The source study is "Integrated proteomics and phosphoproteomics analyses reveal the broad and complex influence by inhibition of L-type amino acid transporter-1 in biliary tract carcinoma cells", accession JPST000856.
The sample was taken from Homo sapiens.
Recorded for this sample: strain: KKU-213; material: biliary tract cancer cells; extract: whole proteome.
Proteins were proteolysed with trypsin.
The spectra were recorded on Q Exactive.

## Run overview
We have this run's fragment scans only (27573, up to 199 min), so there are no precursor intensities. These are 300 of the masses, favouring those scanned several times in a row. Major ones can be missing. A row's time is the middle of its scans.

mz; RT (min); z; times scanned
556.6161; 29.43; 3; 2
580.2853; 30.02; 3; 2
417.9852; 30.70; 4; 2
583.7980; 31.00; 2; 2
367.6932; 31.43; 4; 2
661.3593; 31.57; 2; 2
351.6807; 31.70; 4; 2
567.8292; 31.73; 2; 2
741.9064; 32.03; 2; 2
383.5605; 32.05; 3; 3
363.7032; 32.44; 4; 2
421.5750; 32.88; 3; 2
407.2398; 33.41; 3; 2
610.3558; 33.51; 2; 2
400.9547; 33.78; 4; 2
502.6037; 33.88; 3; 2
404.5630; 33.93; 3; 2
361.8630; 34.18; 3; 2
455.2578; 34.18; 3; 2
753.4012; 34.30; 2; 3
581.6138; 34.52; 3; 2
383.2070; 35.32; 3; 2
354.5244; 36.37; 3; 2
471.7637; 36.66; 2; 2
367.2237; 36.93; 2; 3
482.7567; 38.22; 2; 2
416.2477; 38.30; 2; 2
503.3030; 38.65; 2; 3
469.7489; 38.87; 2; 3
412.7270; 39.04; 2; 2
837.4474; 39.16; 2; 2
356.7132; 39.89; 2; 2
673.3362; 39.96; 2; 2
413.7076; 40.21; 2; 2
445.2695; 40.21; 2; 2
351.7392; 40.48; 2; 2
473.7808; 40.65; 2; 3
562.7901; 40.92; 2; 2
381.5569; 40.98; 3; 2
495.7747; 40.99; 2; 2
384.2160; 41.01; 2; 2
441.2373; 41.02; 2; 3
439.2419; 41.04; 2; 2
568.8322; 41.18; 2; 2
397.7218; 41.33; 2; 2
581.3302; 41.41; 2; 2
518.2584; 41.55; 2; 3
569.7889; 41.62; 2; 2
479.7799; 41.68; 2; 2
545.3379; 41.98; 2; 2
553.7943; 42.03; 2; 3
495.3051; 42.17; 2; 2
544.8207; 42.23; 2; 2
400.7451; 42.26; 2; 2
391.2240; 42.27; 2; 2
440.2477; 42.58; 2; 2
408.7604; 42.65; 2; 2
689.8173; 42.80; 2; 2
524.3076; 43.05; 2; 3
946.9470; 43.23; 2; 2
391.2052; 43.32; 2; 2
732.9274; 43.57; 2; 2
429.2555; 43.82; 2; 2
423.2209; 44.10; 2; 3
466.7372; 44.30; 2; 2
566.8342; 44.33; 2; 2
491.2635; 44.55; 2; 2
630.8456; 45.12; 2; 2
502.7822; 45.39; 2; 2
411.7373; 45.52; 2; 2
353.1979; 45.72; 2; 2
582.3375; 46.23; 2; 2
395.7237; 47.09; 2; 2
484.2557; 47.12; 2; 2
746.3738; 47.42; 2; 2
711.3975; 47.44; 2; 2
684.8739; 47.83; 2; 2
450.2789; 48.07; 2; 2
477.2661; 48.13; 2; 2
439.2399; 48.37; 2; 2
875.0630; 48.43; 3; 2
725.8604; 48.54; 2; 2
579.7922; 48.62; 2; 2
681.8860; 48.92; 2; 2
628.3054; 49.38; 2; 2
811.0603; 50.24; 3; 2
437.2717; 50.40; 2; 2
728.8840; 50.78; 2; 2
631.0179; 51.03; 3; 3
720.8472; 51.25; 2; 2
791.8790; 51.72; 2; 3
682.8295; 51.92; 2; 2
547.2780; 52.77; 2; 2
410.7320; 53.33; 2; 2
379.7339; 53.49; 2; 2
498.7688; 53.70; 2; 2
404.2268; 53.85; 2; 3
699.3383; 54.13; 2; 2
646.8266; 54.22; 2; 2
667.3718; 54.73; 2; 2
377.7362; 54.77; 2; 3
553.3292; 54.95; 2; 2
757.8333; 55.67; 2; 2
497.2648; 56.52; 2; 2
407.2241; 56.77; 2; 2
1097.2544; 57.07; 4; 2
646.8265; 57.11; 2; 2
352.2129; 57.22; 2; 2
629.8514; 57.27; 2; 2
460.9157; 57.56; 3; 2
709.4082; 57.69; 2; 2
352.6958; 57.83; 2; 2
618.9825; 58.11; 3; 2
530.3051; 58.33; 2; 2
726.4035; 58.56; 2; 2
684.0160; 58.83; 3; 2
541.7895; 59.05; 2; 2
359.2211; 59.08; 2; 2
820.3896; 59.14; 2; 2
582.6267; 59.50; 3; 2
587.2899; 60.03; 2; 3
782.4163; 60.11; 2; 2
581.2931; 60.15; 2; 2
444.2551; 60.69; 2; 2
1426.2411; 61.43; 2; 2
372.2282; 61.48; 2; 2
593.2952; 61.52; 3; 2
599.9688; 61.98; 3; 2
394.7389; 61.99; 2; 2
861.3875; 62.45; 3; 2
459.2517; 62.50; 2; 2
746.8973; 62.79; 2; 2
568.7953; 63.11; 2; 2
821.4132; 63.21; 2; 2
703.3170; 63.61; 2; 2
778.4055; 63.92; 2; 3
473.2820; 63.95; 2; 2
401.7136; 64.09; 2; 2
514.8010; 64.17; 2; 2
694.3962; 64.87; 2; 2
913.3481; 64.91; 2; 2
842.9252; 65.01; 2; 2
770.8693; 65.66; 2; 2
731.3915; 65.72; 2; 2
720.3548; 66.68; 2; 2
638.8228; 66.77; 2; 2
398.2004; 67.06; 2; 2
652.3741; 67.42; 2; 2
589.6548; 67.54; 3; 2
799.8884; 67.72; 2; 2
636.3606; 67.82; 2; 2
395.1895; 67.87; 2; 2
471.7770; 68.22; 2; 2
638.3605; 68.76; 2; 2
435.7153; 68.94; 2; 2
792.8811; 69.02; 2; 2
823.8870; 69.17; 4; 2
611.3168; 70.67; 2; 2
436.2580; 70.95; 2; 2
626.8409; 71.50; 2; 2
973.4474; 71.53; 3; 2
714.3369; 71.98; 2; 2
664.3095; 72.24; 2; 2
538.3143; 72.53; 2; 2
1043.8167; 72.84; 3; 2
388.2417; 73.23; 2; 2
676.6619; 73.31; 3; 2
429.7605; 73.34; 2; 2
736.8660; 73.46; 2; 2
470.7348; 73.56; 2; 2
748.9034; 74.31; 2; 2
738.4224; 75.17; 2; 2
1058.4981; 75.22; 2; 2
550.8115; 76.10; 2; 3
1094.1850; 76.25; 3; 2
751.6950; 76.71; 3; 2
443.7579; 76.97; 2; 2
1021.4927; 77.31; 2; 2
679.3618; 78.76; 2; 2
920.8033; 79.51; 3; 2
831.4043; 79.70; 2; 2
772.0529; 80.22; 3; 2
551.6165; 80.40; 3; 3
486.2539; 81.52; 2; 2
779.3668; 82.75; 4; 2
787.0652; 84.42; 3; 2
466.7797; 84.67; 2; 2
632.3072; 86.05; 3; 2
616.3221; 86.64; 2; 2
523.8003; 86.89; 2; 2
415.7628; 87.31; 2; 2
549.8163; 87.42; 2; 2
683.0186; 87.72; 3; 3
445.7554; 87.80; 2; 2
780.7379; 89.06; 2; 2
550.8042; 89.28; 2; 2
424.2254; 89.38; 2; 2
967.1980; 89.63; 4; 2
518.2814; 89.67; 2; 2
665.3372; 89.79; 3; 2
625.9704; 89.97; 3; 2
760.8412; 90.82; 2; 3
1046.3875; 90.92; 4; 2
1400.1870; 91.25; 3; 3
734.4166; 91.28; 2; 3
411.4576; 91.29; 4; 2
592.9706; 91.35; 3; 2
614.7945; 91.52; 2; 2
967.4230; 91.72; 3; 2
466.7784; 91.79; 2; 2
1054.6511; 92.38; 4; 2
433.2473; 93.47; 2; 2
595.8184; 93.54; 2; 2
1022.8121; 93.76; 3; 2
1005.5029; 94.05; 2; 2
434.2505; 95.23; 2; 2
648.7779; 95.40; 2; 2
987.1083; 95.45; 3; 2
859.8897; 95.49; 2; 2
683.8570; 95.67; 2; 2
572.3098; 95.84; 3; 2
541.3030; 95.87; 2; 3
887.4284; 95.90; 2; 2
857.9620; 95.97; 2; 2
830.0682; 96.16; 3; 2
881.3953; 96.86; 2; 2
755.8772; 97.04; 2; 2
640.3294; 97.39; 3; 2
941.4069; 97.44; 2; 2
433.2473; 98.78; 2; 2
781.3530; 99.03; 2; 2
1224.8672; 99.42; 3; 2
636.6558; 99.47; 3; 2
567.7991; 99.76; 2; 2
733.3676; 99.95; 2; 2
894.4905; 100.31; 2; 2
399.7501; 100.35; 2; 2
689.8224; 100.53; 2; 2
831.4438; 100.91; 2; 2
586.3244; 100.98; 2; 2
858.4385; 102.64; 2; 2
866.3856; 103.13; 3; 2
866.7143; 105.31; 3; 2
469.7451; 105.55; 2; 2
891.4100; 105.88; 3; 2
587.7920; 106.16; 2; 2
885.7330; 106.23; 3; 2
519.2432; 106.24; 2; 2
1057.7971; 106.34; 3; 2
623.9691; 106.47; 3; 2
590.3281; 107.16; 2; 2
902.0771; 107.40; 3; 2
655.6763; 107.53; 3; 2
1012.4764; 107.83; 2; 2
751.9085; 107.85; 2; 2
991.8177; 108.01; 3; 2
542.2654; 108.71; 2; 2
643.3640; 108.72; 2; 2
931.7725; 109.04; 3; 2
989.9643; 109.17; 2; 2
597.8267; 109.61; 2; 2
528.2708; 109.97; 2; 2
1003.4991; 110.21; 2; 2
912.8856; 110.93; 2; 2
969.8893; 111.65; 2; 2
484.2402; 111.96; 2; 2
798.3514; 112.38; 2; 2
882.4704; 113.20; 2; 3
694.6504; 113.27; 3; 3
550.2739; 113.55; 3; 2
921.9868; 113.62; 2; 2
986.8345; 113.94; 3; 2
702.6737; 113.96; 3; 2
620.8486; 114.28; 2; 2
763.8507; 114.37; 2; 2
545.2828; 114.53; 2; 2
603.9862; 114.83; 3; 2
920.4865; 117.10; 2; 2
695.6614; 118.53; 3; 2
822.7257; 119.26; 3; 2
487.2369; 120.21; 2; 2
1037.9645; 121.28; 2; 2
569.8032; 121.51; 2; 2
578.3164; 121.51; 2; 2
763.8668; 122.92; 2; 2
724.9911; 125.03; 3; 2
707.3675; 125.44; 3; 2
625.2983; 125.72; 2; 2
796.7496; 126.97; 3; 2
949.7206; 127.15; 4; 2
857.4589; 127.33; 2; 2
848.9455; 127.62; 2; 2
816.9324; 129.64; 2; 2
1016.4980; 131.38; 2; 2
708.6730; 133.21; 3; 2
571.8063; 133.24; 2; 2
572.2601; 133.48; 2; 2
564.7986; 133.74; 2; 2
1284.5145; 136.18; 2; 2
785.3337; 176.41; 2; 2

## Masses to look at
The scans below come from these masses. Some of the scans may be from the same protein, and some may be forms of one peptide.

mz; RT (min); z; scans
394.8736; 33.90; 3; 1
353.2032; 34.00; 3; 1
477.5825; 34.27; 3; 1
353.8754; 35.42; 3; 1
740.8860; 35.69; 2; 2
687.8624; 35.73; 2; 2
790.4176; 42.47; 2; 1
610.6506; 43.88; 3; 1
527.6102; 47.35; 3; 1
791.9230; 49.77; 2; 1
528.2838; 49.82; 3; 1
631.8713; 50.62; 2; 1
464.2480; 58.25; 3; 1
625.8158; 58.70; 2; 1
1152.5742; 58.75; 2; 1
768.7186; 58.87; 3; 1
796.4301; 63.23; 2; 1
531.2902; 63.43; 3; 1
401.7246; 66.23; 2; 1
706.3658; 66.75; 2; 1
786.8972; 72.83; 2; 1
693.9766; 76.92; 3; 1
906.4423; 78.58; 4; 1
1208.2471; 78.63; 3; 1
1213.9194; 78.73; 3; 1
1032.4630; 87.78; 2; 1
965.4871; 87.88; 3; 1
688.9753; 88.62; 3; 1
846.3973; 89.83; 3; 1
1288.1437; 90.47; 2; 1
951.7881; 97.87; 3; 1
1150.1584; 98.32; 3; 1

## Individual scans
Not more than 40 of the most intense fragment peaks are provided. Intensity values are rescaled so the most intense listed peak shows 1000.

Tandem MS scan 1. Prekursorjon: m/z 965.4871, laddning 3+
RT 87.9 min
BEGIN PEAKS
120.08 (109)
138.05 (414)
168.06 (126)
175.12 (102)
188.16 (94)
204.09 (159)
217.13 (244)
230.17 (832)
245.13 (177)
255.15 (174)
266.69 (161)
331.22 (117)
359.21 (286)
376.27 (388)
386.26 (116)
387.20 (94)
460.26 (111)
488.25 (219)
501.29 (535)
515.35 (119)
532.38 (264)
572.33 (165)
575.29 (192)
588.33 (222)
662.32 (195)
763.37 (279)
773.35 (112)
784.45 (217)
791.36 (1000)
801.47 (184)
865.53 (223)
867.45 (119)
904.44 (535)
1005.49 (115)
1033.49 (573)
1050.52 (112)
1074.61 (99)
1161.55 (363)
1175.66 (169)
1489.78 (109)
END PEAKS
First choice: [TMT6plex]-EESSELEQPFAQDTSSVGPDRK[TMT6plex], 99%
Fragment ions:
- F immonium, 120.08
- internal PF-CO, 217.13
- cleaved tag, 230.17
- internal PF, 245.13
- y2++, 266.69
- a1, 331.22
- b1, 359.21
- y1, 376.27
- a2, 460.26
- b2, 488.25
- y2-NH3, 515.35
- y2, 532.38
- b3, 575.29
- y9++, 588.33
- b4, 662.32
- a5, 763.37
- b5-H2O, 773.35
- y5-NH3, 784.45
- b5, 791.36
- y5, 801.47
- y14++, 867.45
- b6, 904.44
- a7, 1005.49
- b7, 1033.49
- y8, 1074.61
- b8, 1161.55
- y9, 1175.66
- y12, 1489.78

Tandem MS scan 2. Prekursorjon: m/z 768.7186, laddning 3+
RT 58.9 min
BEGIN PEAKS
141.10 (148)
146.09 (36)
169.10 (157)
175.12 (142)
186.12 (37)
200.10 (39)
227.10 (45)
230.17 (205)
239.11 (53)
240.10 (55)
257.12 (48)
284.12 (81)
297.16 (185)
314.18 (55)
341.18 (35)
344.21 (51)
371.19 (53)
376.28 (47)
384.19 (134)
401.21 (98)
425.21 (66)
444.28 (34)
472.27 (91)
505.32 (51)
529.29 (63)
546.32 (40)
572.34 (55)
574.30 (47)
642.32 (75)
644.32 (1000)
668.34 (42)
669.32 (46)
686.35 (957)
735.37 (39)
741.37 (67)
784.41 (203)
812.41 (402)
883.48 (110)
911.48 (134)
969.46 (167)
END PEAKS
First choice: [TMT6plex]-GGQGDPAVPAQQPADPSTPER, 99%
Fragment ions:
- internal PA-CO, 141.10
- internal PA, 169.10
- y1, 175.12
- internal AQ, 200.10
- internal PE, 227.10
- cleaved tag, 230.17
- internal QQ, 257.12
- internal DPA, 284.12
- internal PAQ, 297.16
- b2, 344.21
- y3-NH3, 384.19
- y3, 401.21
- internal PAQQ, 425.21
- a3, 444.28
- b3, 472.27
- b4, 529.29
- b5, 644.32
- y6-H2O, 668.34
- y6-NH3, 669.32
- y6, 686.35
- b6, 741.37
- a7, 784.41
- b7, 812.41
- a8, 883.48
- b8, 911.48
- y9, 969.46

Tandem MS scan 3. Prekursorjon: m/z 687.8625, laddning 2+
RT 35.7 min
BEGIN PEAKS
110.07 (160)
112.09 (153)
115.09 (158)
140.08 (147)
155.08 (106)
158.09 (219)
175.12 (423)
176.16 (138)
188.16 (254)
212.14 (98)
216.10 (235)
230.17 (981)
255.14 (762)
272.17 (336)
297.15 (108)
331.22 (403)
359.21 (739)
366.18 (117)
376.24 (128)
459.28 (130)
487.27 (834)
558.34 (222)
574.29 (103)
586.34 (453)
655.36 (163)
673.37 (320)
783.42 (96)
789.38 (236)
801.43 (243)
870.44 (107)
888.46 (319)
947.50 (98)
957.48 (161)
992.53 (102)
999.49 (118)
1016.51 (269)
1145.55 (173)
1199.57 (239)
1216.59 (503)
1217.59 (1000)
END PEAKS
First choice: [TMT6plex]-EQVSQSSQPR, 99%
Fragment ions:
- R-NH3 immonium, 112.09
- y1-NH3, 158.09
- y1, 175.12
- internal SQ, 216.10
- cleaved tag, 230.17
- y2-NH3, 255.14
- y2, 272.17
- a1, 331.22
- b1, 359.21
- a2, 459.28
- b2, 487.27
- a3, 558.34
- y5, 574.29
- b3, 586.34
- b4-H2O, 655.36
- b4, 673.37
- b5-H2O, 783.42
- y7, 789.38
- b5, 801.43
- b6-H2O, 870.44
- b6, 888.46
- b7-H2O, 957.48
- y9-NH3, 999.49
- y9, 1016.51

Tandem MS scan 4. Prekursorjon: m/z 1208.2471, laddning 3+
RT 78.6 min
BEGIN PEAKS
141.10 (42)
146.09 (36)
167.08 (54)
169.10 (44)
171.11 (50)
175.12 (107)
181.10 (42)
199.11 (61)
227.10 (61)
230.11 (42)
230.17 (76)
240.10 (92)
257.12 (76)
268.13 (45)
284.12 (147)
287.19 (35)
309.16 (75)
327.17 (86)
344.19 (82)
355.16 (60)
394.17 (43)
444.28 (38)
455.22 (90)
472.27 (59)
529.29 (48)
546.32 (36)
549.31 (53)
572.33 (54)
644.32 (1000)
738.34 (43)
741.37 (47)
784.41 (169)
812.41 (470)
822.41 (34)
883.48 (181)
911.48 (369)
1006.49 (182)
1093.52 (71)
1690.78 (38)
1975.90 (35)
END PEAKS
First choice: [TMT6plex]-GGQGDPAVPTQQPADPSTPEQQNSPSGSEQFVR, 90%
Fragment ions:
- internal PA-CO, 141.10
- internal PA, 169.10
- internal AV, 171.11
- y1, 175.12
- internal PT-H2O, 181.10
- internal PT, 199.11
- internal PE, 227.10
- internal TQ, 230.11
- cleaved tag, 230.17
- internal QQ, 257.12
- internal DPA, 284.12
- b1, 287.19
- internal PTQ-H2O, 309.16
- internal PTQ, 327.17
- internal PEQ, 355.16
- a3, 444.28
- y8++, 455.22
- b3, 472.27
- b4, 529.29
- y4, 549.31
- b5, 644.32
- b6, 741.37
- a7, 784.41
- b7, 812.41
- y7, 822.41
- a8, 883.48
- b8, 911.48
- y9, 1006.49
- y10, 1093.52

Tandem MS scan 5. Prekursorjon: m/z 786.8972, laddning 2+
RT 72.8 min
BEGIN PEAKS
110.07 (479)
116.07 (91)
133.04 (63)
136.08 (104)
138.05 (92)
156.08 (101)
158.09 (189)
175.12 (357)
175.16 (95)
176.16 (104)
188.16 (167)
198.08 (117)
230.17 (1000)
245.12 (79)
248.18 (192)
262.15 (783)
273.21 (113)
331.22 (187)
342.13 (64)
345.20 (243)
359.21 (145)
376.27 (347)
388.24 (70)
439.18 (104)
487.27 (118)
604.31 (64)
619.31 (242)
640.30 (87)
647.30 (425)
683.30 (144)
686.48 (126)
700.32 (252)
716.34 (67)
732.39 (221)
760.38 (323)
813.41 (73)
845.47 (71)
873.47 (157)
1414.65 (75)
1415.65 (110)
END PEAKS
First choice: [TMT6plex]-EQC[Carbamidomethyl]LLPPEDSR, 99%
Fragment ions:
- C(cam) immonium, 133.04
- y1-NH3, 158.09
- y1, 175.12
- cleaved tag, 230.17
- y2-NH3, 245.12
- y2, 262.15
- a1, 331.22
- internal PED, 342.13
- b1, 359.21
- internal PPED, 439.18
- b2, 487.27
- a3, 619.31
- b3, 647.30
- y6-NH3, 683.30
- y6, 700.32
- a4, 732.39
- b4, 760.38
- y7, 813.41
- a5, 845.47
- b5, 873.47

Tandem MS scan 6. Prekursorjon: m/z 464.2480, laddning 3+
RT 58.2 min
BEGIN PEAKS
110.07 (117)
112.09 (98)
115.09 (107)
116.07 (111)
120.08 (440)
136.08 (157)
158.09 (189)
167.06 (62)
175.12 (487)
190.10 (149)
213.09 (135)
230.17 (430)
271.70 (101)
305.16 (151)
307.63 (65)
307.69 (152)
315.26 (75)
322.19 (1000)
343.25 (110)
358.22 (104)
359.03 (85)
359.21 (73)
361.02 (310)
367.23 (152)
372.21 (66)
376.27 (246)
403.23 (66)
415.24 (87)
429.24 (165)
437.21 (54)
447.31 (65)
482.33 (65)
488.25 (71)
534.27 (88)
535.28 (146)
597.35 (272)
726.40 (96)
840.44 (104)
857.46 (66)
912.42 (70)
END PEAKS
First choice: [TMT6plex]-LRDENPDFR, 99%
Fragment ions:
- R-NH3 immonium, 112.09
- F immonium, 120.08
- y1-NH3, 158.09
- y1, 175.12
- internal PD, 213.09
- cleaved tag, 230.17
- y2-NH3, 305.16
- b3++, 307.69
- a1, 315.26
- y2, 322.19
- b1, 343.25
- b4++, 372.21
- b5++, 429.24
- y3, 437.21
- b2-NH3, 482.33
- y4, 534.27
- b7++, 535.28
- b3-NH3, 597.35
- b4-NH3, 726.40
- b5-NH3, 840.44
- b5, 857.46

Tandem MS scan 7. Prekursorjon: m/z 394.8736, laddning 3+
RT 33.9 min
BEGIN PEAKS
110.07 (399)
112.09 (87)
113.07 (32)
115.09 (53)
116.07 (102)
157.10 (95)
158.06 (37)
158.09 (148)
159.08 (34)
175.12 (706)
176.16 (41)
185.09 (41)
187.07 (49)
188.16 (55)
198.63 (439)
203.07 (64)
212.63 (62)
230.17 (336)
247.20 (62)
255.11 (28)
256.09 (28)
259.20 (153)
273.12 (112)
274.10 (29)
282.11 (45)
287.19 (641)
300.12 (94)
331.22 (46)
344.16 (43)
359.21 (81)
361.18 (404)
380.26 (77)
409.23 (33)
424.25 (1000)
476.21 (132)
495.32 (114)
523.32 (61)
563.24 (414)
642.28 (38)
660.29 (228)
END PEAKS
First choice: [TMT6plex]-GHVPSDADR, 99%
Fragment ions:
- H immonium, 110.07
- R-NH3 immonium, 112.09
- internal PS-CO, 157.10
- y1-NH3, 158.09
- internal DA-CO, 159.08
- y1, 175.12
- internal PS, 185.09
- internal DA, 187.07
- internal SD, 203.07
- b2++, 212.63
- cleaved tag, 230.17
- internal SDA-H2O, 256.09
- a1, 259.20
- y2-NH3, 273.12
- internal SDA, 274.10
- internal PSD-H2O, 282.11
- b1, 287.19
- internal PSD, 300.12
- y3-NH3, 344.16
- y3, 361.18
- b2, 424.25
- y4, 476.21
- a3, 495.32
- b3, 523.32
- y5, 563.24
- y6-H2O, 642.28
- y6, 660.29

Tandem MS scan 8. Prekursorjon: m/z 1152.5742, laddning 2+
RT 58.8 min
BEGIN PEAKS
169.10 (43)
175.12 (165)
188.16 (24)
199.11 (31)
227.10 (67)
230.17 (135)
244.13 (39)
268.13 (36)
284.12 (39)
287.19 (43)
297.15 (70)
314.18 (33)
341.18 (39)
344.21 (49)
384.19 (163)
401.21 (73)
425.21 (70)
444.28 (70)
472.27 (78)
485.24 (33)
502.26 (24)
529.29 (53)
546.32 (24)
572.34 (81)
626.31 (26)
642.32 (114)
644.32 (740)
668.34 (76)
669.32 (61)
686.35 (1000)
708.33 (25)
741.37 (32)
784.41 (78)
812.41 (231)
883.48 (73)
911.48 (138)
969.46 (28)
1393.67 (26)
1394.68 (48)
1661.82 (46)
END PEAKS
The same neutral mass as scan 2, at another charge and at about the same time. Shared peaks include that scan's b5, b6, b7, b8, y1, y3, y6 and y9.
First choice: [TMT6plex]-GGQGDPAVPAQQPADPSTPER, 99%
Fragment ions:
- internal PA, 169.10
- y1, 175.12
- internal TP, 199.11
- internal PE, 227.10
- cleaved tag, 230.17
- internal DPA, 284.12
- b1, 287.19
- internal PAQ, 297.15
- b2, 344.21
- y3-NH3, 384.19
- y3, 401.21
- internal PAQQ, 425.21
- a3, 444.28
- b3, 472.27
- y4-NH3, 485.24
- y4, 502.26
- b4, 529.29
- b5-H2O, 626.31
- b5, 644.32
- y6-H2O, 668.34
- y6-NH3, 669.32
- y6, 686.35
- b6, 741.37
- a7, 784.41
- b7, 812.41
- a8, 883.48
- b8, 911.48
- y9, 969.46
- y13, 1393.67

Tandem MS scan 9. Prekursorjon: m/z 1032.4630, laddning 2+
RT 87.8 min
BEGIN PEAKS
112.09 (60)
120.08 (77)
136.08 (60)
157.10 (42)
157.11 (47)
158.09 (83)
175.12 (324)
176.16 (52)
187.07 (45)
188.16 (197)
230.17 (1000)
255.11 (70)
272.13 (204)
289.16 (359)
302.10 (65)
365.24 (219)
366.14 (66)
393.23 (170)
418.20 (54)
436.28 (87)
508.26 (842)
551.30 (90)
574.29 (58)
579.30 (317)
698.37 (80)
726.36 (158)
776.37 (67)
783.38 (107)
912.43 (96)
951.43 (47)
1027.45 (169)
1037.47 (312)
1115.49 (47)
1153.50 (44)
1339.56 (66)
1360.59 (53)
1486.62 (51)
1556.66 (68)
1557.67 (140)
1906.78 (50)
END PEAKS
First choice: [TMT6plex]-YDAFGEDSSSAMGVENR, 99%
Fragment ions:
- R-NH3 immonium, 112.09
- F immonium, 120.08
- Y immonium, 136.08
- internal GV, 157.10
- y1-H2O, 157.11
- y1-NH3, 158.09
- y1, 175.12
- internal DA, 187.07
- cleaved tag, 230.17
- y2-NH3, 272.13
- y2, 289.16
- internal GED, 302.10
- a1, 365.24
- b1, 393.23
- y3, 418.20
- b2, 508.26
- a3, 551.30
- y5, 574.29
- b3, 579.30
- a4, 698.37
- b4, 726.36
- y7, 776.37
- b5, 783.38
- b6, 912.43
- b7, 1027.45
- y10, 1037.47
- y15, 1556.66

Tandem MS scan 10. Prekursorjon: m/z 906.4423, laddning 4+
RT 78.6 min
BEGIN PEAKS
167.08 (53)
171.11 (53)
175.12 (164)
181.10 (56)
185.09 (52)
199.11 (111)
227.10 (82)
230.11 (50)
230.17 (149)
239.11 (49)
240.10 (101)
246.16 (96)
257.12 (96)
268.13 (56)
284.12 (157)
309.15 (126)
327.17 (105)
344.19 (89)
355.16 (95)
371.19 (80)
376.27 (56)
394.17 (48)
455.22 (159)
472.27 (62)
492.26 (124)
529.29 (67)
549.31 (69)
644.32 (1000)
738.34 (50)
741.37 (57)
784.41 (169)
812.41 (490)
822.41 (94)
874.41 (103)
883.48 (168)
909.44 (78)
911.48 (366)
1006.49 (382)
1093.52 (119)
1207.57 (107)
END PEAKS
Same neutral mass as scan 4, at another charge and at about the same time. Shared peaks include that scan's b7, b8, y1, y4, y7, y8++, y9 and y10.
First choice: [TMT6plex]-GGQGDPAVPTQQPADPSTPEQQNSPSGSEQFVR, 90%
Fragment ions:
- internal PS-H2O, 167.08
- internal AV, 171.11
- y1, 175.12
- internal PT-H2O, 181.10
- internal PS, 185.09
- internal PT, 199.11
- internal PE, 227.10
- internal TQ, 230.11
- cleaved tag, 230.17
- internal QQ, 257.12
- internal DPA, 284.12
- internal PTQ-H2O, 309.15
- internal PTQ, 327.17
- internal PEQ, 355.16
- y8++, 455.22
- b3, 472.27
- b4, 529.29
- y4, 549.31
- b5, 644.32
- b6, 741.37
- a7, 784.41
- b7, 812.41
- y7, 822.41
- a8, 883.48
- y8, 909.44
- b8, 911.48
- y9, 1006.49
- y10, 1093.52
- y11, 1207.57

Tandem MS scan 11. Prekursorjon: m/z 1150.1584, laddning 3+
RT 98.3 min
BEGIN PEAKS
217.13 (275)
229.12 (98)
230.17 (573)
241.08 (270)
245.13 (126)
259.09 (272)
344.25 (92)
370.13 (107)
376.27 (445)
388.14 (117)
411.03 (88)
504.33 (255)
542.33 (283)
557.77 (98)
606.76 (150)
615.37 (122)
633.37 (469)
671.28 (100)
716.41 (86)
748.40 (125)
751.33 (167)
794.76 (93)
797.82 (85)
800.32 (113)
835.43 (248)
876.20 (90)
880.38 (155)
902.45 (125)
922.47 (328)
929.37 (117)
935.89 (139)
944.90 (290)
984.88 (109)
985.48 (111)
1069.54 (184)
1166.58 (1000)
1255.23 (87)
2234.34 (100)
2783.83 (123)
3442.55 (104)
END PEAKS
First choice: [TMT6plex]-RSS[Phospho]TSGDT[Phospho]EEEEEEEVVPFSSDEQK[TMT6plex], 35% / [TMT6plex]-RS[Phospho]STSGDT[Phospho]EEEEEEEVVPFSSDEQK[TMT6plex], 25% / [TMT6plex]-RSSTS[Phospho]GDT[Phospho]EEEEEEEVVPFSSDEQK[TMT6plex], 20% / [TMT6plex]-RSST[Phospho]SGDT[Phospho]EEEEEEEVVPFSSDEQK[TMT6plex], 15%
The peaks do not settle the modification site.
Fragment ions for the first candidate:
- internal PF-CO, 217.13
- internal EV, 229.12
- cleaved tag, 230.17
- internal EE-H2O, 241.08
- internal PF, 245.13
- internal EE, 259.09
- internal EEE-H2O, 370.13
- y1, 376.27
- internal EEE, 388.14
- y2, 504.33
- b3-H3PO4, 542.33
- b9-H3PO4++, 606.76
- y3-H2O, 615.37
- y3, 633.37
- b10-H3PO4++, 671.28
- y4, 748.40
- b12-H3PO4++, 800.32
- y5, 835.43
- b7-H3PO4, 902.45
- y6, 922.47
- b14-H3PO4++, 929.37
- y7, 1069.54
- y8, 1166.58

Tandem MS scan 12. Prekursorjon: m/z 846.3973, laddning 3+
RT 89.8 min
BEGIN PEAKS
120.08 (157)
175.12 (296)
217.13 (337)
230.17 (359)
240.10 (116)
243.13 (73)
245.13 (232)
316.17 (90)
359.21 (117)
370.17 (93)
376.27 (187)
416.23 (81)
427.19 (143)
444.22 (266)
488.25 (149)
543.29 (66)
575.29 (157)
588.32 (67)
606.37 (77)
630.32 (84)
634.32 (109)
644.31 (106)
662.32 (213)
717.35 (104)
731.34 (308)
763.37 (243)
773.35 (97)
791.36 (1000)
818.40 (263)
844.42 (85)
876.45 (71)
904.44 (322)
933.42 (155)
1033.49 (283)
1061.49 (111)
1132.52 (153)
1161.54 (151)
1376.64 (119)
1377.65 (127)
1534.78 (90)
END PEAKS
Relative to scan 1, the neutral mass is about 357.27 Da lighter. The peaks in common include scan 1's b1, b2, b3, b4, b5, b6, b7 and b8. Shifted by that mass: scan 1's y8 to 717.35 (y7 here), y9 to 818.40 (y8 here), y12 to 1132.52 (y11 here).
First choice: [TMT6plex]-EESSELEQPFAQDTSSVGPDR, 99%
Fragment ions:
- F immonium, 120.08
- y1, 175.12
- internal PF-CO, 217.13
- cleaved tag, 230.17
- internal EL, 243.13
- internal PF, 245.13
- internal PFA, 316.17
- b1, 359.21
- y3-NH3, 370.17
- y4-NH3, 427.19
- y4, 444.22
- b2, 488.25
- y5, 543.29
- b3, 575.29
- y6, 630.32
- a4, 634.32
- b4-H2O, 644.31
- b4, 662.32
- y7, 717.35
- a5, 763.37
- b5-H2O, 773.35
- b5, 791.36
- y8, 818.40
- a6, 876.45
- b6, 904.44
- y9, 933.42
- b7, 1033.49
- y10, 1061.49
- y11, 1132.52
- b8, 1161.54
- y13, 1376.64
- y13 isotope, 1377.65

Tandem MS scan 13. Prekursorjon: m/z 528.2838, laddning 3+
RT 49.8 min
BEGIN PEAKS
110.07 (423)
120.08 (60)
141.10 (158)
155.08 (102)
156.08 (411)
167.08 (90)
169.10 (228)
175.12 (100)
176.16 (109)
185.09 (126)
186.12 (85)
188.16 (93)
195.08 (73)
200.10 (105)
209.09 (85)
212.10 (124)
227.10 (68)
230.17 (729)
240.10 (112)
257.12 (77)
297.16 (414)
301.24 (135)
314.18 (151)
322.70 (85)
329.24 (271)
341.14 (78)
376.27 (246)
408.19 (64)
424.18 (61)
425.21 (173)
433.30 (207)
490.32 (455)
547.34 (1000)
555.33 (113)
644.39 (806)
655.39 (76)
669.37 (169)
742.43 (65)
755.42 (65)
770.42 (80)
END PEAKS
First choice: [Acetyl]-AAPAQQTTQPGGGK[TMT6plex], 90%
Fragment ions:
- internal AP-CO, 141.10
- internal PG, 155.08
- b2-H2O, 167.08
- internal AP, 169.10
- b2, 185.09
- internal AQ, 200.10
- internal PGG, 212.10
- cleaved tag, 230.17
- internal QQ, 257.12
- internal PAQ, 297.16
- y5++, 322.70
- y1, 376.27
- internal PAQQ, 425.21
- y2, 433.30
- y3, 490.32
- y4, 547.34
- y5, 644.39
- y6-NH3, 755.42

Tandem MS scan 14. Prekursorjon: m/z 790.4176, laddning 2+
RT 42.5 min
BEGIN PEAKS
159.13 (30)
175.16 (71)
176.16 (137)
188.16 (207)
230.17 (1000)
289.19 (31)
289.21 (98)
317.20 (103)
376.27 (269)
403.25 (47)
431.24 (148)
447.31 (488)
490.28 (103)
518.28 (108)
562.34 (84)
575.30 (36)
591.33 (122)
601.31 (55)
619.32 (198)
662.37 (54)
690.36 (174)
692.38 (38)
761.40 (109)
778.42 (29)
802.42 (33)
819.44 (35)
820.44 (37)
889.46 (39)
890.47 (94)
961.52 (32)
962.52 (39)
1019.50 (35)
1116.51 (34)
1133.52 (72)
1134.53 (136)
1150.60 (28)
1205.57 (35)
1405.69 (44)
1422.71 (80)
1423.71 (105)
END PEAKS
First choice: [TMT6plex]-SNSTAAQEDAK[TMT6plex], 99%
Fragment ions:
- cleaved tag, 230.17
- a1, 289.21
- b1, 317.20
- y1, 376.27
- a2, 403.25
- b2, 431.24
- y2, 447.31
- a3, 490.28
- b3, 518.28
- y3, 562.34
- y9++, 575.30
- a4, 591.33
- b4-H2O, 601.31
- b4, 619.32
- a5, 662.37
- b5, 690.36
- b6, 761.40
- y5-NH3, 802.42
- y5, 819.44
- b7, 889.46
- y7, 961.52
- b9, 1133.52

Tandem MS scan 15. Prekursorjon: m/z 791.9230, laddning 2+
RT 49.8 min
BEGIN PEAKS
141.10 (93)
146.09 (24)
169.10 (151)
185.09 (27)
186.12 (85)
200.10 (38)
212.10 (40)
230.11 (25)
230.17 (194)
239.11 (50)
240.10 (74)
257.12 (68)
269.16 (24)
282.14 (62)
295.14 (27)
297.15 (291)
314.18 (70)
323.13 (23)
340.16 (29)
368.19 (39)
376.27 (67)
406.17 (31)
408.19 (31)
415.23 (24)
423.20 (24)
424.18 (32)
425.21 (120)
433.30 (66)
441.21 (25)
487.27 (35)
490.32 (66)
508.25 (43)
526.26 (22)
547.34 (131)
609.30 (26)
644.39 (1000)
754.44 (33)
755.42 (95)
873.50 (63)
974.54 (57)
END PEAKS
The same neutral mass as scan 13, in a different charge state and at about the same time. Shared peaks include that scan's b2, y1, y2, y3, y4 and y5.
First choice: [Acetyl]-AAPAQQTTQPGGGK[TMT6plex], 99%
Fragment ions:
- internal AP-CO, 141.10
- internal AP, 169.10
- b2, 185.09
- internal AQ, 200.10
- internal PGG, 212.10
- internal QT, 230.11
- cleaved tag, 230.17
- internal QQ, 257.12
- b3, 282.14
- internal PAQ, 297.15
- internal QPGG, 340.16
- internal APAQ, 368.19
- y1, 376.27
- internal PAQQ, 425.21
- y2, 433.30
- y3, 490.32
- internal PAQQT, 526.26
- y4, 547.34
- b6, 609.30
- y5, 644.39
- y6-NH3, 755.42
- y7, 873.50
- y8, 974.54

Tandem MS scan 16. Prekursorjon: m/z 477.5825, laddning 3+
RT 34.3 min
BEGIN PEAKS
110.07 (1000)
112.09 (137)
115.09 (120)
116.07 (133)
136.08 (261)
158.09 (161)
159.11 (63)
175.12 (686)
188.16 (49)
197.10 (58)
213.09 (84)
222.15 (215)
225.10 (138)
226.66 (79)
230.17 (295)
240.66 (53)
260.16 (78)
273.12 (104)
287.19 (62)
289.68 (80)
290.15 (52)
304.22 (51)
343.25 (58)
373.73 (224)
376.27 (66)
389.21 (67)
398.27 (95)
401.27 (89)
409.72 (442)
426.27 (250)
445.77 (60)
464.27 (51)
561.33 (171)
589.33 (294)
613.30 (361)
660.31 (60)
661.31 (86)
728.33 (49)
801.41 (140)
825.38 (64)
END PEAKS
First choice: [TMT6plex]-GRYPDHSVDR, 99%
Fragment ions:
- H immonium, 110.07
- R-NH3 immonium, 112.09
- Y immonium, 136.08
- y1-NH3, 158.09
- y1, 175.12
- internal HS-CO, 197.10
- internal PD, 213.09
- b2++, 222.15
- internal HS, 225.10
- cleaved tag, 230.17
- y2-NH3, 273.12
- b1, 287.19
- y2, 290.15
- y3, 389.21
- b5++, 409.72
- b2-NH3, 426.27
- b3-NH3, 589.33
- y5, 613.30
- y6, 728.33
- b5-NH3, 801.41
- y7, 825.38

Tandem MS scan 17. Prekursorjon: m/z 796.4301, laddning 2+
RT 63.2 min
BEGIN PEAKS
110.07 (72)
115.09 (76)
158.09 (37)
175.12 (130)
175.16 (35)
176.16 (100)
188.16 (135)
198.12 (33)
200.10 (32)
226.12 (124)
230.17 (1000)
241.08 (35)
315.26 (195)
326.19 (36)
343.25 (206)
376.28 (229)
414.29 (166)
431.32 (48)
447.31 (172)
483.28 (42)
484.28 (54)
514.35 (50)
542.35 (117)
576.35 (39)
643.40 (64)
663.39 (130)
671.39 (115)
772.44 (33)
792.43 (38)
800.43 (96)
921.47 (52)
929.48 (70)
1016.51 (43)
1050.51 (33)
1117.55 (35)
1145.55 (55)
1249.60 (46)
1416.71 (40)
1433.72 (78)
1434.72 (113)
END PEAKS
First choice: [TMT6plex]-LAQEEESEAK[TMT6plex], 99%
Fragment ions:
- internal AQ, 200.10
- cleaved tag, 230.17
- a1, 315.26
- b1, 343.25
- y1, 376.28
- b2, 414.29
- y2, 447.31
- a3, 514.35
- b3, 542.35
- y3, 576.35
- a4, 643.40
- y4, 663.39
- b4, 671.39
- a5, 772.44
- y5, 792.43
- b5, 800.43
- y6, 921.47
- b6, 929.48
- b7, 1016.51
- y7, 1050.51
- a8, 1117.55
- b8, 1145.55
- y9, 1249.60

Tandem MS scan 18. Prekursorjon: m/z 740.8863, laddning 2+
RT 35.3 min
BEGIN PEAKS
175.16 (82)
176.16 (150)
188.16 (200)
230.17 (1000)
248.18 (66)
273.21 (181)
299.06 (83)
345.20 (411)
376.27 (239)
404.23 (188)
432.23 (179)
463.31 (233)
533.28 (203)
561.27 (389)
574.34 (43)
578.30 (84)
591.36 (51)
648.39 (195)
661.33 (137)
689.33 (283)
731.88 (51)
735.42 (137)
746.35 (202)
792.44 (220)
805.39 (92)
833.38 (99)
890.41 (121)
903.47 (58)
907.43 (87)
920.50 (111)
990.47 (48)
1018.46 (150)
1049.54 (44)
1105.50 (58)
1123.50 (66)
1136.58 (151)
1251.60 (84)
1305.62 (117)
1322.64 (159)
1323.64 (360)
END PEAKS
First choice: [TMT6plex]-DSEQGSGQSK[TMT6plex], 99%
Fragment ions:
- cleaved tag, 230.17
- b1, 345.20
- y1, 376.27
- a2, 404.23
- b2, 432.23
- y2, 463.31
- a3, 533.28
- b3, 561.27
- y3-NH3, 574.34
- y3, 591.36
- y4, 648.39
- a4, 661.33
- b4, 689.33
- precursor-H2O++, 731.88
- y5, 735.42
- b5, 746.35
- y6, 792.44
- a6, 805.39
- b6, 833.38
- b7, 890.41
- y7-NH3, 903.47
- y7, 920.50
- a8, 990.47
- b8, 1018.46
- y8, 1049.54
- b9, 1105.50
- y9, 1136.58

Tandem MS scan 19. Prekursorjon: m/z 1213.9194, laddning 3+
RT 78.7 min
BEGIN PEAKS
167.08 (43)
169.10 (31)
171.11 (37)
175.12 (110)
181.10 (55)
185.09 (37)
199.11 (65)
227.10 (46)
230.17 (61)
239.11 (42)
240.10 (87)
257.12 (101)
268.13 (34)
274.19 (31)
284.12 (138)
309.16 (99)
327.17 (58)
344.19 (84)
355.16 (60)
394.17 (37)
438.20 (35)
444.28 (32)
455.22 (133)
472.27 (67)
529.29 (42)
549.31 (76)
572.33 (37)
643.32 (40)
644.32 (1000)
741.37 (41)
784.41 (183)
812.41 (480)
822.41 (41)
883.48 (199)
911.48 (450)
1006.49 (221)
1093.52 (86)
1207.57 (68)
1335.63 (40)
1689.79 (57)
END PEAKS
First choice: [TMT6plex]-GGQGDPAVPAQQPADPSTPERQSS[Phospho]PSGSEQLVR, 30% / [TMT6plex]-GGQGDPAVPAQQPADPSTPERQSSPSGS[Phospho]EQLVR, 15% / [TMT6plex]-GGQGDPAVPAQQPADPSTPERQSSPS[Phospho]GSEQLVR, 15% / [TMT6plex]-GGQGDPAVPAQQPADPST[Phospho]PERQSSPSGSEQLVR, 10% / anything else, 30%
The peaks do not settle the modification site.
Fragment ions for the first candidate:
- internal PS-H2O, 167.08
- internal PA, 169.10
- internal AV, 171.11
- y1, 175.12
- internal TP-H2O, 181.10
- internal PS, 185.09
- internal TP, 199.11
- internal PE, 227.10
- cleaved tag, 230.17
- internal QQ, 257.12
- y2, 274.19
- internal DPA, 284.12
- a3, 444.28
- b3, 472.27
- b4, 529.29
- b5, 644.32
- b6, 741.37
- a7, 784.41
- b7, 812.41
- a8, 883.48
- b8, 911.48

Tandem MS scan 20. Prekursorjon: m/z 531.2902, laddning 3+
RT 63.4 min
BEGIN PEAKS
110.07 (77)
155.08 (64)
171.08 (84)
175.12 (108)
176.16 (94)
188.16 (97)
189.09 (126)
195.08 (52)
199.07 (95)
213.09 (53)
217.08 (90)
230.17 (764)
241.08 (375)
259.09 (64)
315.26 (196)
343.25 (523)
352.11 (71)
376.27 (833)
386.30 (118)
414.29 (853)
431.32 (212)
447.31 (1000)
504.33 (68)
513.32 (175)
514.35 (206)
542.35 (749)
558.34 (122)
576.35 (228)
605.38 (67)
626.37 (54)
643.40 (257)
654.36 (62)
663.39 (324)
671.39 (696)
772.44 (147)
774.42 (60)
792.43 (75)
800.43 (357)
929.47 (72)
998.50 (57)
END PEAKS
The same neutral mass as scan 17, at another charge and at about the same time. Recurring here: that scan's b4, b5, b6, y1, y2, y3, y4 and y5.
First choice: [TMT6plex]-LAQEEESEAK[TMT6plex], 99%
Fragment ions:
- internal ES-CO, 189.09
- internal ES-H2O, 199.07
- internal ES, 217.08
- cleaved tag, 230.17
- internal EE-H2O, 241.08
- internal EE, 259.09
- a1, 315.26
- b1, 343.25
- y1, 376.27
- a2, 386.30
- b2, 414.29
- y2, 447.31
- a3, 514.35
- b3, 542.35
- y3-H2O, 558.34
- y3, 576.35
- a4, 643.40
- b4-NH3, 654.36
- y4, 663.39
- b4, 671.39
- a5, 772.44
- y5-H2O, 774.42
- y5, 792.43
- b5, 800.43
- b6, 929.47
- b7-H2O, 998.50

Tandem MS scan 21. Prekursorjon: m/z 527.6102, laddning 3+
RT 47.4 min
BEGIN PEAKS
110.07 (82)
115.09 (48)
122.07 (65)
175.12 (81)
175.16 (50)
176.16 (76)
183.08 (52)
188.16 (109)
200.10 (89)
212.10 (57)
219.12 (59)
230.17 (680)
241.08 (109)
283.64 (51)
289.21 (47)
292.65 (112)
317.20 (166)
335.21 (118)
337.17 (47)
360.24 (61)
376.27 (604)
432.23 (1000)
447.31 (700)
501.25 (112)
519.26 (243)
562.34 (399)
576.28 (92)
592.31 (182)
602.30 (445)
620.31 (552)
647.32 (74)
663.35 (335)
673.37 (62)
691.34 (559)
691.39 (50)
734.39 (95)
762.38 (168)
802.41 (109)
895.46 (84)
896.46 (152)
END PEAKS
Relative to scan 14, this peptide measures about 0.99 Da heavier. Shared peaks include scan 14's b1, y1, y2 and y3. Shifted by that mass: that scan's b2 to 432.23, b3 to 519.26, b4 to 620.31, b5 to 691.34, b6 to 762.38.
First choice: [TMT6plex]-SN[Deamidated]STAAQEDAK[TMT6plex], 99%
Fragment ions:
- internal AQ, 200.10
- cleaved tag, 230.17
- a1, 289.21
- b1, 317.20
- y1, 376.27
- b2, 432.23
- y2, 447.31
- b3-H2O, 501.25
- b3, 519.26
- y3, 562.34
- a4, 592.31
- b4-H2O, 602.30
- b4, 620.31
- a5, 663.35
- y4-H2O, 673.37
- b5, 691.34
- a6, 734.39
- b6, 762.38
- y5-NH3, 802.41

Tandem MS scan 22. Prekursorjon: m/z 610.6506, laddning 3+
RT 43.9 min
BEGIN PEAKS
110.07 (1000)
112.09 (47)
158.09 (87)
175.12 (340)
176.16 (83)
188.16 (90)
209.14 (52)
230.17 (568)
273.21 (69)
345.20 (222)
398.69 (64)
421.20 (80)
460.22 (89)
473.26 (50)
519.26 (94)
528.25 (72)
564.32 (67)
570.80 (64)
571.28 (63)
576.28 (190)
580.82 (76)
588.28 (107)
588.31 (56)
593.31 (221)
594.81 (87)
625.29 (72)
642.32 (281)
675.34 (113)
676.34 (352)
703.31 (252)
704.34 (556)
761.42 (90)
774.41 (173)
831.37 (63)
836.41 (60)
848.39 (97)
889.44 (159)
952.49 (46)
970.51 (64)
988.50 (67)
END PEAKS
First choice: [TMT6plex]-DQDDQK[TMT6plex]PGPSER, 99%
Fragment ions:
- R-NH3 immonium, 112.09
- y1-NH3, 158.09
- y1, 175.12
- cleaved tag, 230.17
- b1, 345.20
- b2, 473.26
- y8++, 564.32
- b3, 588.28
- b6++, 594.81
- y6-NH3, 625.29
- y6, 642.32
- b4, 703.31
- b5, 831.37
Likely also present: [TMT6plex]-DSSGQHVDVSPTSQR (3+, m/z 610.30): b3 519.26, b4 576.28, y6 675.34, b5 704.34, y7 774.41, y8 889.44, y9 988.50

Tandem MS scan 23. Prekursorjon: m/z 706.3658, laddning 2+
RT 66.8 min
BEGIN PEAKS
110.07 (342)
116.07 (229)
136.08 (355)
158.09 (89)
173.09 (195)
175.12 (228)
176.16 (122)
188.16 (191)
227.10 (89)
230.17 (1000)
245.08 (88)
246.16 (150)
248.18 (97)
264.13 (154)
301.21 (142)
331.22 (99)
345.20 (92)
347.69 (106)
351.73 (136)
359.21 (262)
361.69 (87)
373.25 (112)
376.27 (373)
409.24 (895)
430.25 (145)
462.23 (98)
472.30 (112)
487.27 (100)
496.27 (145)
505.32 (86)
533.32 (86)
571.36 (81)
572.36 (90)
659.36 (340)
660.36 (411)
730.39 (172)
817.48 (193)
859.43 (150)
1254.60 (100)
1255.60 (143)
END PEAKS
First choice: [TMT6plex]-AETQAEPPSVGP, 99%
Fragment ions:
- y1, 116.07
- y2, 173.09
- cleaved tag, 230.17
- b1, 301.21
- b2, 430.25
- b4, 659.36
- b5, 730.39
- b6, 859.43

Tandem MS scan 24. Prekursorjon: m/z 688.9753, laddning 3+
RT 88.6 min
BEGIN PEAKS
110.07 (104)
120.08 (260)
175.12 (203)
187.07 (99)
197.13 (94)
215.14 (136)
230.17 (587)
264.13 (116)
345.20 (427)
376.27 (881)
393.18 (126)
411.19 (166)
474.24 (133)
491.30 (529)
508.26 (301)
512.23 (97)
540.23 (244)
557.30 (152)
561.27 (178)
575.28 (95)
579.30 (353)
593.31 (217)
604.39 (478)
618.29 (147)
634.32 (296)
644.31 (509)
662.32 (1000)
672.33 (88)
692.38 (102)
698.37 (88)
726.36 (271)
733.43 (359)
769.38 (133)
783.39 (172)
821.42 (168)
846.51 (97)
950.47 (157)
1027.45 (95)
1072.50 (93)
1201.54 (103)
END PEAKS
Compared with scan 9, the neutral mass is about 0.99 Da heavier. Shared peaks include that scan's b2, b3, b4, b5, b7 and y1. Shifted by that mass: scan 9's y5 to 575.28.
First choice: [TMT6plex]-YDAFGEDSSSAMGVEN[Deamidated]R, 80% / [TMT6plex]-YDAFGEDSSSAMGVENR picked at isotope +1, 10%
Either deamidation, or the instrument picked a heavier isotope.
Fragment ions for the first candidate:
- F immonium, 120.08
- y1, 175.12
- cleaved tag, 230.17
- b2, 508.26
- y5, 575.28
- b3, 579.30
- a4, 698.37
- b4, 726.36
- b5, 783.39
- b7, 1027.45

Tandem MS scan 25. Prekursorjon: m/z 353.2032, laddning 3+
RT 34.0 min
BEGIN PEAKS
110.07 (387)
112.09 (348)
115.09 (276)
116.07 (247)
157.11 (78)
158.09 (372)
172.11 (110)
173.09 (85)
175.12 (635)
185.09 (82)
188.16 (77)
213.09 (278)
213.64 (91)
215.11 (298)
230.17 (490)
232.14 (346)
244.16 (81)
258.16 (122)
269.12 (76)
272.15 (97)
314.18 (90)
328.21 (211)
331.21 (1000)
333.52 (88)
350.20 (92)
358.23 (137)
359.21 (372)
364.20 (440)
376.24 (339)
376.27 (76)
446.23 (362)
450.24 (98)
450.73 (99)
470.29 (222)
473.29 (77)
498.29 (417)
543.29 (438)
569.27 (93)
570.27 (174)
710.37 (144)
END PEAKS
First choice: [TMT6plex]-ERPDVGR, 99%
Fragment ions:
- R-NH3 immonium, 112.09
- y1-H2O, 157.11
- y1-NH3, 158.09
- y1, 175.12
- internal PD-CO, 185.09
- internal PD, 213.09
- y2-NH3, 215.11
- cleaved tag, 230.17
- y2, 232.14
- b2++, 258.16
- y5++, 272.15
- y3-NH3, 314.18
- y3, 331.21
- y6++, 350.20
- b1, 359.21
- b4++, 364.20
- y4, 446.23
- b2-NH3, 498.29
- y5, 543.29
- b4-NH3, 710.37

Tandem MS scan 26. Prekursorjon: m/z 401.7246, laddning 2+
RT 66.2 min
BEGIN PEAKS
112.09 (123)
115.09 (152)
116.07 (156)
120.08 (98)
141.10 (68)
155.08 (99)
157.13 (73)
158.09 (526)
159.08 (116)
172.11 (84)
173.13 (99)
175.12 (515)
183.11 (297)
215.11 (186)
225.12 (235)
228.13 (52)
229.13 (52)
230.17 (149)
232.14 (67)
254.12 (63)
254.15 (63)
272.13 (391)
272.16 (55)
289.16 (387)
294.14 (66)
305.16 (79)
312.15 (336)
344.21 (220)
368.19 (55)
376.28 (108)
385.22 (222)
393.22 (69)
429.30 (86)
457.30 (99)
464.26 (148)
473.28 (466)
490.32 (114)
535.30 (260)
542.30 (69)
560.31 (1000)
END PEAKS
First choice: [Acetyl]-SISALGGR, 99%
Fragment ions:
- R-NH3 immonium, 112.09
- y1-NH3, 158.09
- internal SA, 159.08
- y1, 175.12
- y2-NH3, 215.11
- b2-H2O, 225.12
- internal LGG, 228.13
- y2, 232.14
- internal ISA-H2O, 254.15
- y3-NH3, 272.13
- internal ISA, 272.16
- y3, 289.16
- b3-H2O, 312.15
- y4-NH3, 385.22
- y5, 473.28
- y6-H2O, 542.30
- y6, 560.31

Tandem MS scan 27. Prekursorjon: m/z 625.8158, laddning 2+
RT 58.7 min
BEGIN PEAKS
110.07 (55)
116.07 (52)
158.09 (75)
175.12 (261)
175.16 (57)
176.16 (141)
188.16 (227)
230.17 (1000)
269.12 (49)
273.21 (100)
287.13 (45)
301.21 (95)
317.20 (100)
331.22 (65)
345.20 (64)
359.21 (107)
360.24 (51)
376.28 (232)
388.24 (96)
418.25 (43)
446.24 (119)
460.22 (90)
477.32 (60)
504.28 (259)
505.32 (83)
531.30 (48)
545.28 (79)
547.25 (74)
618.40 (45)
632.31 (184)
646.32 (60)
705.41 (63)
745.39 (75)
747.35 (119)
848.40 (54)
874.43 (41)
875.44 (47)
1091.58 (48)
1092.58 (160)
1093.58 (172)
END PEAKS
First choice: [TMT6plex]-SEWN[Deamidated]TVER, 98%
Fragment ions:
- y1-NH3, 158.09
- y1, 175.12
- cleaved tag, 230.17
- y2-NH3, 287.13
- b1, 317.20
- a2, 418.25
- b2, 446.24
- y4, 504.28
- b4, 747.35
- b5, 848.40

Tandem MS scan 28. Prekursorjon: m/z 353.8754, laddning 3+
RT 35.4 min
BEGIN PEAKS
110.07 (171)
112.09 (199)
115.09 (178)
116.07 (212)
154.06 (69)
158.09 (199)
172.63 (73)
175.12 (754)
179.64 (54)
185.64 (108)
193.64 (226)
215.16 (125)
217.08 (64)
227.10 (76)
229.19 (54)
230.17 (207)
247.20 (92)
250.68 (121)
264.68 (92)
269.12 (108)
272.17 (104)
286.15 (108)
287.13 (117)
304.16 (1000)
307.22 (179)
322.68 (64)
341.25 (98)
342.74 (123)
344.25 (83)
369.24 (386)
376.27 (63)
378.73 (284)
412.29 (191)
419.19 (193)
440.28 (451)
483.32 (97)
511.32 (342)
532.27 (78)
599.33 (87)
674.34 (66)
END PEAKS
First choice: [TMT6plex]-RAALDER, 99%
Fragment ions:
- R-NH3 immonium, 112.09
- y1-NH3, 158.09
- y1, 175.12
- b1++, 193.64
- cleaved tag, 230.17
- b3++, 264.68
- y2-H2O, 286.15
- y2-NH3, 287.13
- y2, 304.16
- b5++, 378.73
- y3, 419.19
- b2-NH3, 440.28
- b3-NH3, 511.32
- y4, 532.27
- y6, 674.34

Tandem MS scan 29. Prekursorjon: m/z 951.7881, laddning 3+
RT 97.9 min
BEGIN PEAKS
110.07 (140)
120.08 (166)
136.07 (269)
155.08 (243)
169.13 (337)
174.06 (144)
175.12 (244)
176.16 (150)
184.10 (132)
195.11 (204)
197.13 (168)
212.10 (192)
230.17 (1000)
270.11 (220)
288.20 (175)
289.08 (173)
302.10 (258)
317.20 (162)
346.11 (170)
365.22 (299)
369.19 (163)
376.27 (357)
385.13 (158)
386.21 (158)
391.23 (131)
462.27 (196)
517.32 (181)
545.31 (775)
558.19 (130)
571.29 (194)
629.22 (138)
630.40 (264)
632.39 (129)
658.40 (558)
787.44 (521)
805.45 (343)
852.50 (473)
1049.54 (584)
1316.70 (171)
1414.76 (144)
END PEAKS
First choice: [Acetyl]-MDGETAEEQGGPVPPPVAPGGPGLGGAPGGR, 90%
Fragment ions:
- b1, 174.06
- y1, 175.12
- internal GGP, 212.10
- b2, 289.08
- internal DGE, 302.10
- b3, 346.11
- internal PPVA, 365.22
- y4-NH3, 369.19
- y4, 386.21
- internal PVPP, 391.23
- internal PPPVA, 462.27
- b5-H2O, 558.19
- y7, 571.29
- b6-H2O, 629.22
- y19++, 805.45
- y13, 1049.54
- y16, 1316.70

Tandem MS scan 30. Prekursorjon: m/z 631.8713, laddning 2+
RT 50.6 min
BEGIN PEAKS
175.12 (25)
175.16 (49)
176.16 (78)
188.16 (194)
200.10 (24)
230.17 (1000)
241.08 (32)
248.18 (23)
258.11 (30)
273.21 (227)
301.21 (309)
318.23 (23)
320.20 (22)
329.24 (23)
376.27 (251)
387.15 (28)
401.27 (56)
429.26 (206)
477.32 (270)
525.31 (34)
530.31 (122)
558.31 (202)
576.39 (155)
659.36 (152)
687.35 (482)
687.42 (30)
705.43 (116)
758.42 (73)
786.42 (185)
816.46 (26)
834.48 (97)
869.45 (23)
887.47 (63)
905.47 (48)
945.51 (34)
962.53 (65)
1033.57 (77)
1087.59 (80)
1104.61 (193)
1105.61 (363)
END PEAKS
First choice: [TMT6plex]-AQEEVTK[TMT6plex], 99%
Fragment ions:
- cleaved tag, 230.17
- internal QE, 258.11
- a1, 273.21
- b1, 301.21
- y1, 376.27
- internal QEE, 387.15
- a2, 401.27
- b2, 429.26
- y2, 477.32
- a3, 530.31
- b3, 558.31
- y3, 576.39
- a4, 659.36
- b4, 687.35
- y4-H2O, 687.42
- y4, 705.43
- a5, 758.42
- b5, 786.42
- y5-H2O, 816.46
- y5, 834.48
- b6-H2O, 869.45
- b6, 887.47
- y6-NH3, 945.51
- y6, 962.53

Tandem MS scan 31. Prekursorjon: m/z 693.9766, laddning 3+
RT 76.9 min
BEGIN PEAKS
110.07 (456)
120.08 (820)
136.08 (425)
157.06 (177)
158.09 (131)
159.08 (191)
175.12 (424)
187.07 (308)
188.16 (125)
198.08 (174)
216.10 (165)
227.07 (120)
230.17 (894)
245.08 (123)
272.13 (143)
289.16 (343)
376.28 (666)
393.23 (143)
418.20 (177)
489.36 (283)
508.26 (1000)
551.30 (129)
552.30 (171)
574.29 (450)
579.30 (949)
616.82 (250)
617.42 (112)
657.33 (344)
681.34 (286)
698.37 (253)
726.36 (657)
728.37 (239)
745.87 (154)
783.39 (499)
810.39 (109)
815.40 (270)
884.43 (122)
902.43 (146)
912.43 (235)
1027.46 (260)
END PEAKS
Against scan 9, this peptide measures about 16.00 Da heavier. The peaks in common include that scan's b4, b5, b6, b7, y1, y2, y3 and y5.
First choice: [TMT6plex]-YDAFGEDSSSAM[Oxidation]GVENR, 99%
Fragment ions:
- F immonium, 120.08
- Y immonium, 136.08
- y1-NH3, 158.09
- internal SA, 159.08
- y1, 175.12
- internal DA, 187.07
- internal ED-H2O, 227.07
- cleaved tag, 230.17
- internal ED, 245.08
- y2-NH3, 272.13
- y2, 289.16
- b1, 393.23
- y3, 418.20
- b2, 508.26
- a3, 551.30
- y5, 574.29
- b3, 579.30
- y6-CH4SO, 657.33
- a4, 698.37
- b4, 726.36
- y7-CH4SO, 728.37
- b5, 783.39
- y8-CH4SO, 815.40
- a6, 884.43
- y9-CH4SO, 902.43
- b6, 912.43
- b7, 1027.46

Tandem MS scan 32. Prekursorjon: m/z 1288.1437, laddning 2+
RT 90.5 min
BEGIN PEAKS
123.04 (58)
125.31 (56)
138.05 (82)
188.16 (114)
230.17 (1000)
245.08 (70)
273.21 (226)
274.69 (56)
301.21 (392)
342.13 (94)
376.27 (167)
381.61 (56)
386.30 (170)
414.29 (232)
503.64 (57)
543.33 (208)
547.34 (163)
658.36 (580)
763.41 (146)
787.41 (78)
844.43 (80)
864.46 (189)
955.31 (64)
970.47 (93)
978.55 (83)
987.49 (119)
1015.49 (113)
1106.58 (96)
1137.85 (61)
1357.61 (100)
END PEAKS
First choice: [TMT6plex]-AIEDEGGNPDEIEITSEGNK[TMT6plex], 99%
Fragment ions:
- cleaved tag, 230.17
- internal ED, 245.08
- a1, 273.21
- b1, 301.21
- internal PDE, 342.13
- y1, 376.27
- a2, 386.30
- b2, 414.29
- b3, 543.33
- y3, 547.34
- b4, 658.36
- y5, 763.41
- b5, 787.41
- b6, 844.43
- y6, 864.46
- a8, 987.49
- b8, 1015.49
- y8, 1106.58

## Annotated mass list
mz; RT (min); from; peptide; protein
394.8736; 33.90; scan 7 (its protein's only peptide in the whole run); [TMT6plex]-GHVPSDADR; LGALS8 (rests on one peptide)
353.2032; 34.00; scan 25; [TMT6plex]-ERPDVGR; COG8
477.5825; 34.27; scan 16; [TMT6plex]-GRYPDHSVDR; SAFB
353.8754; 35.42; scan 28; [TMT6plex]-RAALDER; SAFB
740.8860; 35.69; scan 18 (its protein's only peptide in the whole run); [TMT6plex]-DSEQGSGQSK[TMT6plex]; PRRC2B (rests on one peptide)
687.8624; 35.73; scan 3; [TMT6plex]-EQVSQSSQPR; SARG
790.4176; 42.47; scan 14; [TMT6plex]-SNSTAAQEDAK[TMT6plex]; ZNF185
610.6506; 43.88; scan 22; [TMT6plex]-DQDDQK[TMT6plex]PGPSER; SAFB
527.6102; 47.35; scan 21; [TMT6plex]-SN[Deamidated]STAAQEDAK[TMT6plex]; ZNF185
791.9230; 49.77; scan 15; [Acetyl]-AAPAQQTTQPGGGK[TMT6plex]; THUMPD1
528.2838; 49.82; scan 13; [Acetyl]-AAPAQQTTQPGGGK[TMT6plex]; THUMPD1
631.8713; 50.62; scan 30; [TMT6plex]-AQEEVTK[TMT6plex]; SMC2
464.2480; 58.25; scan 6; [TMT6plex]-LRDENPDFR; FAR1
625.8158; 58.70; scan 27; [TMT6plex]-SEWN[Deamidated]TVER; PES1
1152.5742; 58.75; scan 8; [TMT6plex]-GGQGDPAVPAQQPADPSTPER; ZNF185
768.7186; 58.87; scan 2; [TMT6plex]-GGQGDPAVPAQQPADPSTPER; ZNF185
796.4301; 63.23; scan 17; [TMT6plex]-LAQEEESEAK[TMT6plex]; PES1
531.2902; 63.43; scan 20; [TMT6plex]-LAQEEESEAK[TMT6plex]; PES1
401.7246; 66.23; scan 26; [Acetyl]-SISALGGR; ZNF185
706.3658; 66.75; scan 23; [TMT6plex]-AETQAEPPSVGP; COG8
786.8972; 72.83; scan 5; [TMT6plex]-EQC[Carbamidomethyl]LLPPEDSR; COMTD1
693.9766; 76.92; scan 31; [TMT6plex]-YDAFGEDSSSAM[Oxidation]GVENR; NOP58
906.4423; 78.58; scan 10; [TMT6plex]-GGQGDPAVPTQQPADPSTPEQQNSPSGSEQFVR; ZNF185
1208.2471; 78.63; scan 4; [TMT6plex]-GGQGDPAVPTQQPADPSTPEQQNSPSGSEQFVR; ZNF185
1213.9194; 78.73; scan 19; [TMT6plex]-GGQGDPAVPAQQPADPSTPERQSS[Phospho]PSGSEQLVR (only a guess); ZNF185, if the peptide is right
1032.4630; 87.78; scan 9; [TMT6plex]-YDAFGEDSSSAMGVENR; NOP58
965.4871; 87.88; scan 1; [TMT6plex]-EESSELEQPFAQDTSSVGPDRK[TMT6plex]; SAFB (or a close relative)
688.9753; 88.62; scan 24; [TMT6plex]-YDAFGEDSSSAMGVEN[Deamidated]R (uncertain); NOP58
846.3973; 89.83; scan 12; [TMT6plex]-EESSELEQPFAQDTSSVGPDR; SAFB (or a close relative)
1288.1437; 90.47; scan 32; [TMT6plex]-AIEDEGGNPDEIEITSEGNK[TMT6plex]; SAFB
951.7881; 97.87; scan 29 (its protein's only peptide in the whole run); [Acetyl]-MDGETAEEQGGPVPPPVAPGGPGLGGAPGGR; MAPKAPK3 (rests on one peptide)
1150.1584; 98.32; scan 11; [TMT6plex]-RSS[Phospho]TSGDT[Phospho]EEEEEEEVVPFSSDEQK[TMT6plex] (site uncertain); ZNF185

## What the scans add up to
- Scans 1, 12, 16, 22, 28 and 32: 6 peptides of Scaffold attachment factor B1 (SAFB, Q15424). These scans cover residues 64-83, 232-253, 538-549, 729-735 and 755-764 of its 915 residues. 2 of the peptides could also come from a close relative.
- Scans 2, 4, 8, 10, 11, 14, 21 and 26: 5 peptides of Zinc finger protein 185 (ZNF185, O15231). These scans cover residues 2-9, 151-175, 388-398, 430-450 and 496-528 of its 689 residues. Scan 19 may belong here too.
- Scans 17, 20 and 27: 2 peptides of Pescadillo homolog (PES1, O00541). These scans cover residues 99-106 and 524-533 of its 588 residues.
- Scans 23 and 25: 2 peptides of Conserved oligomeric Golgi complex subunit 8 (COG8, Q96MW5). These scans cover residues 42-48 and 601-612 of its 612 residues.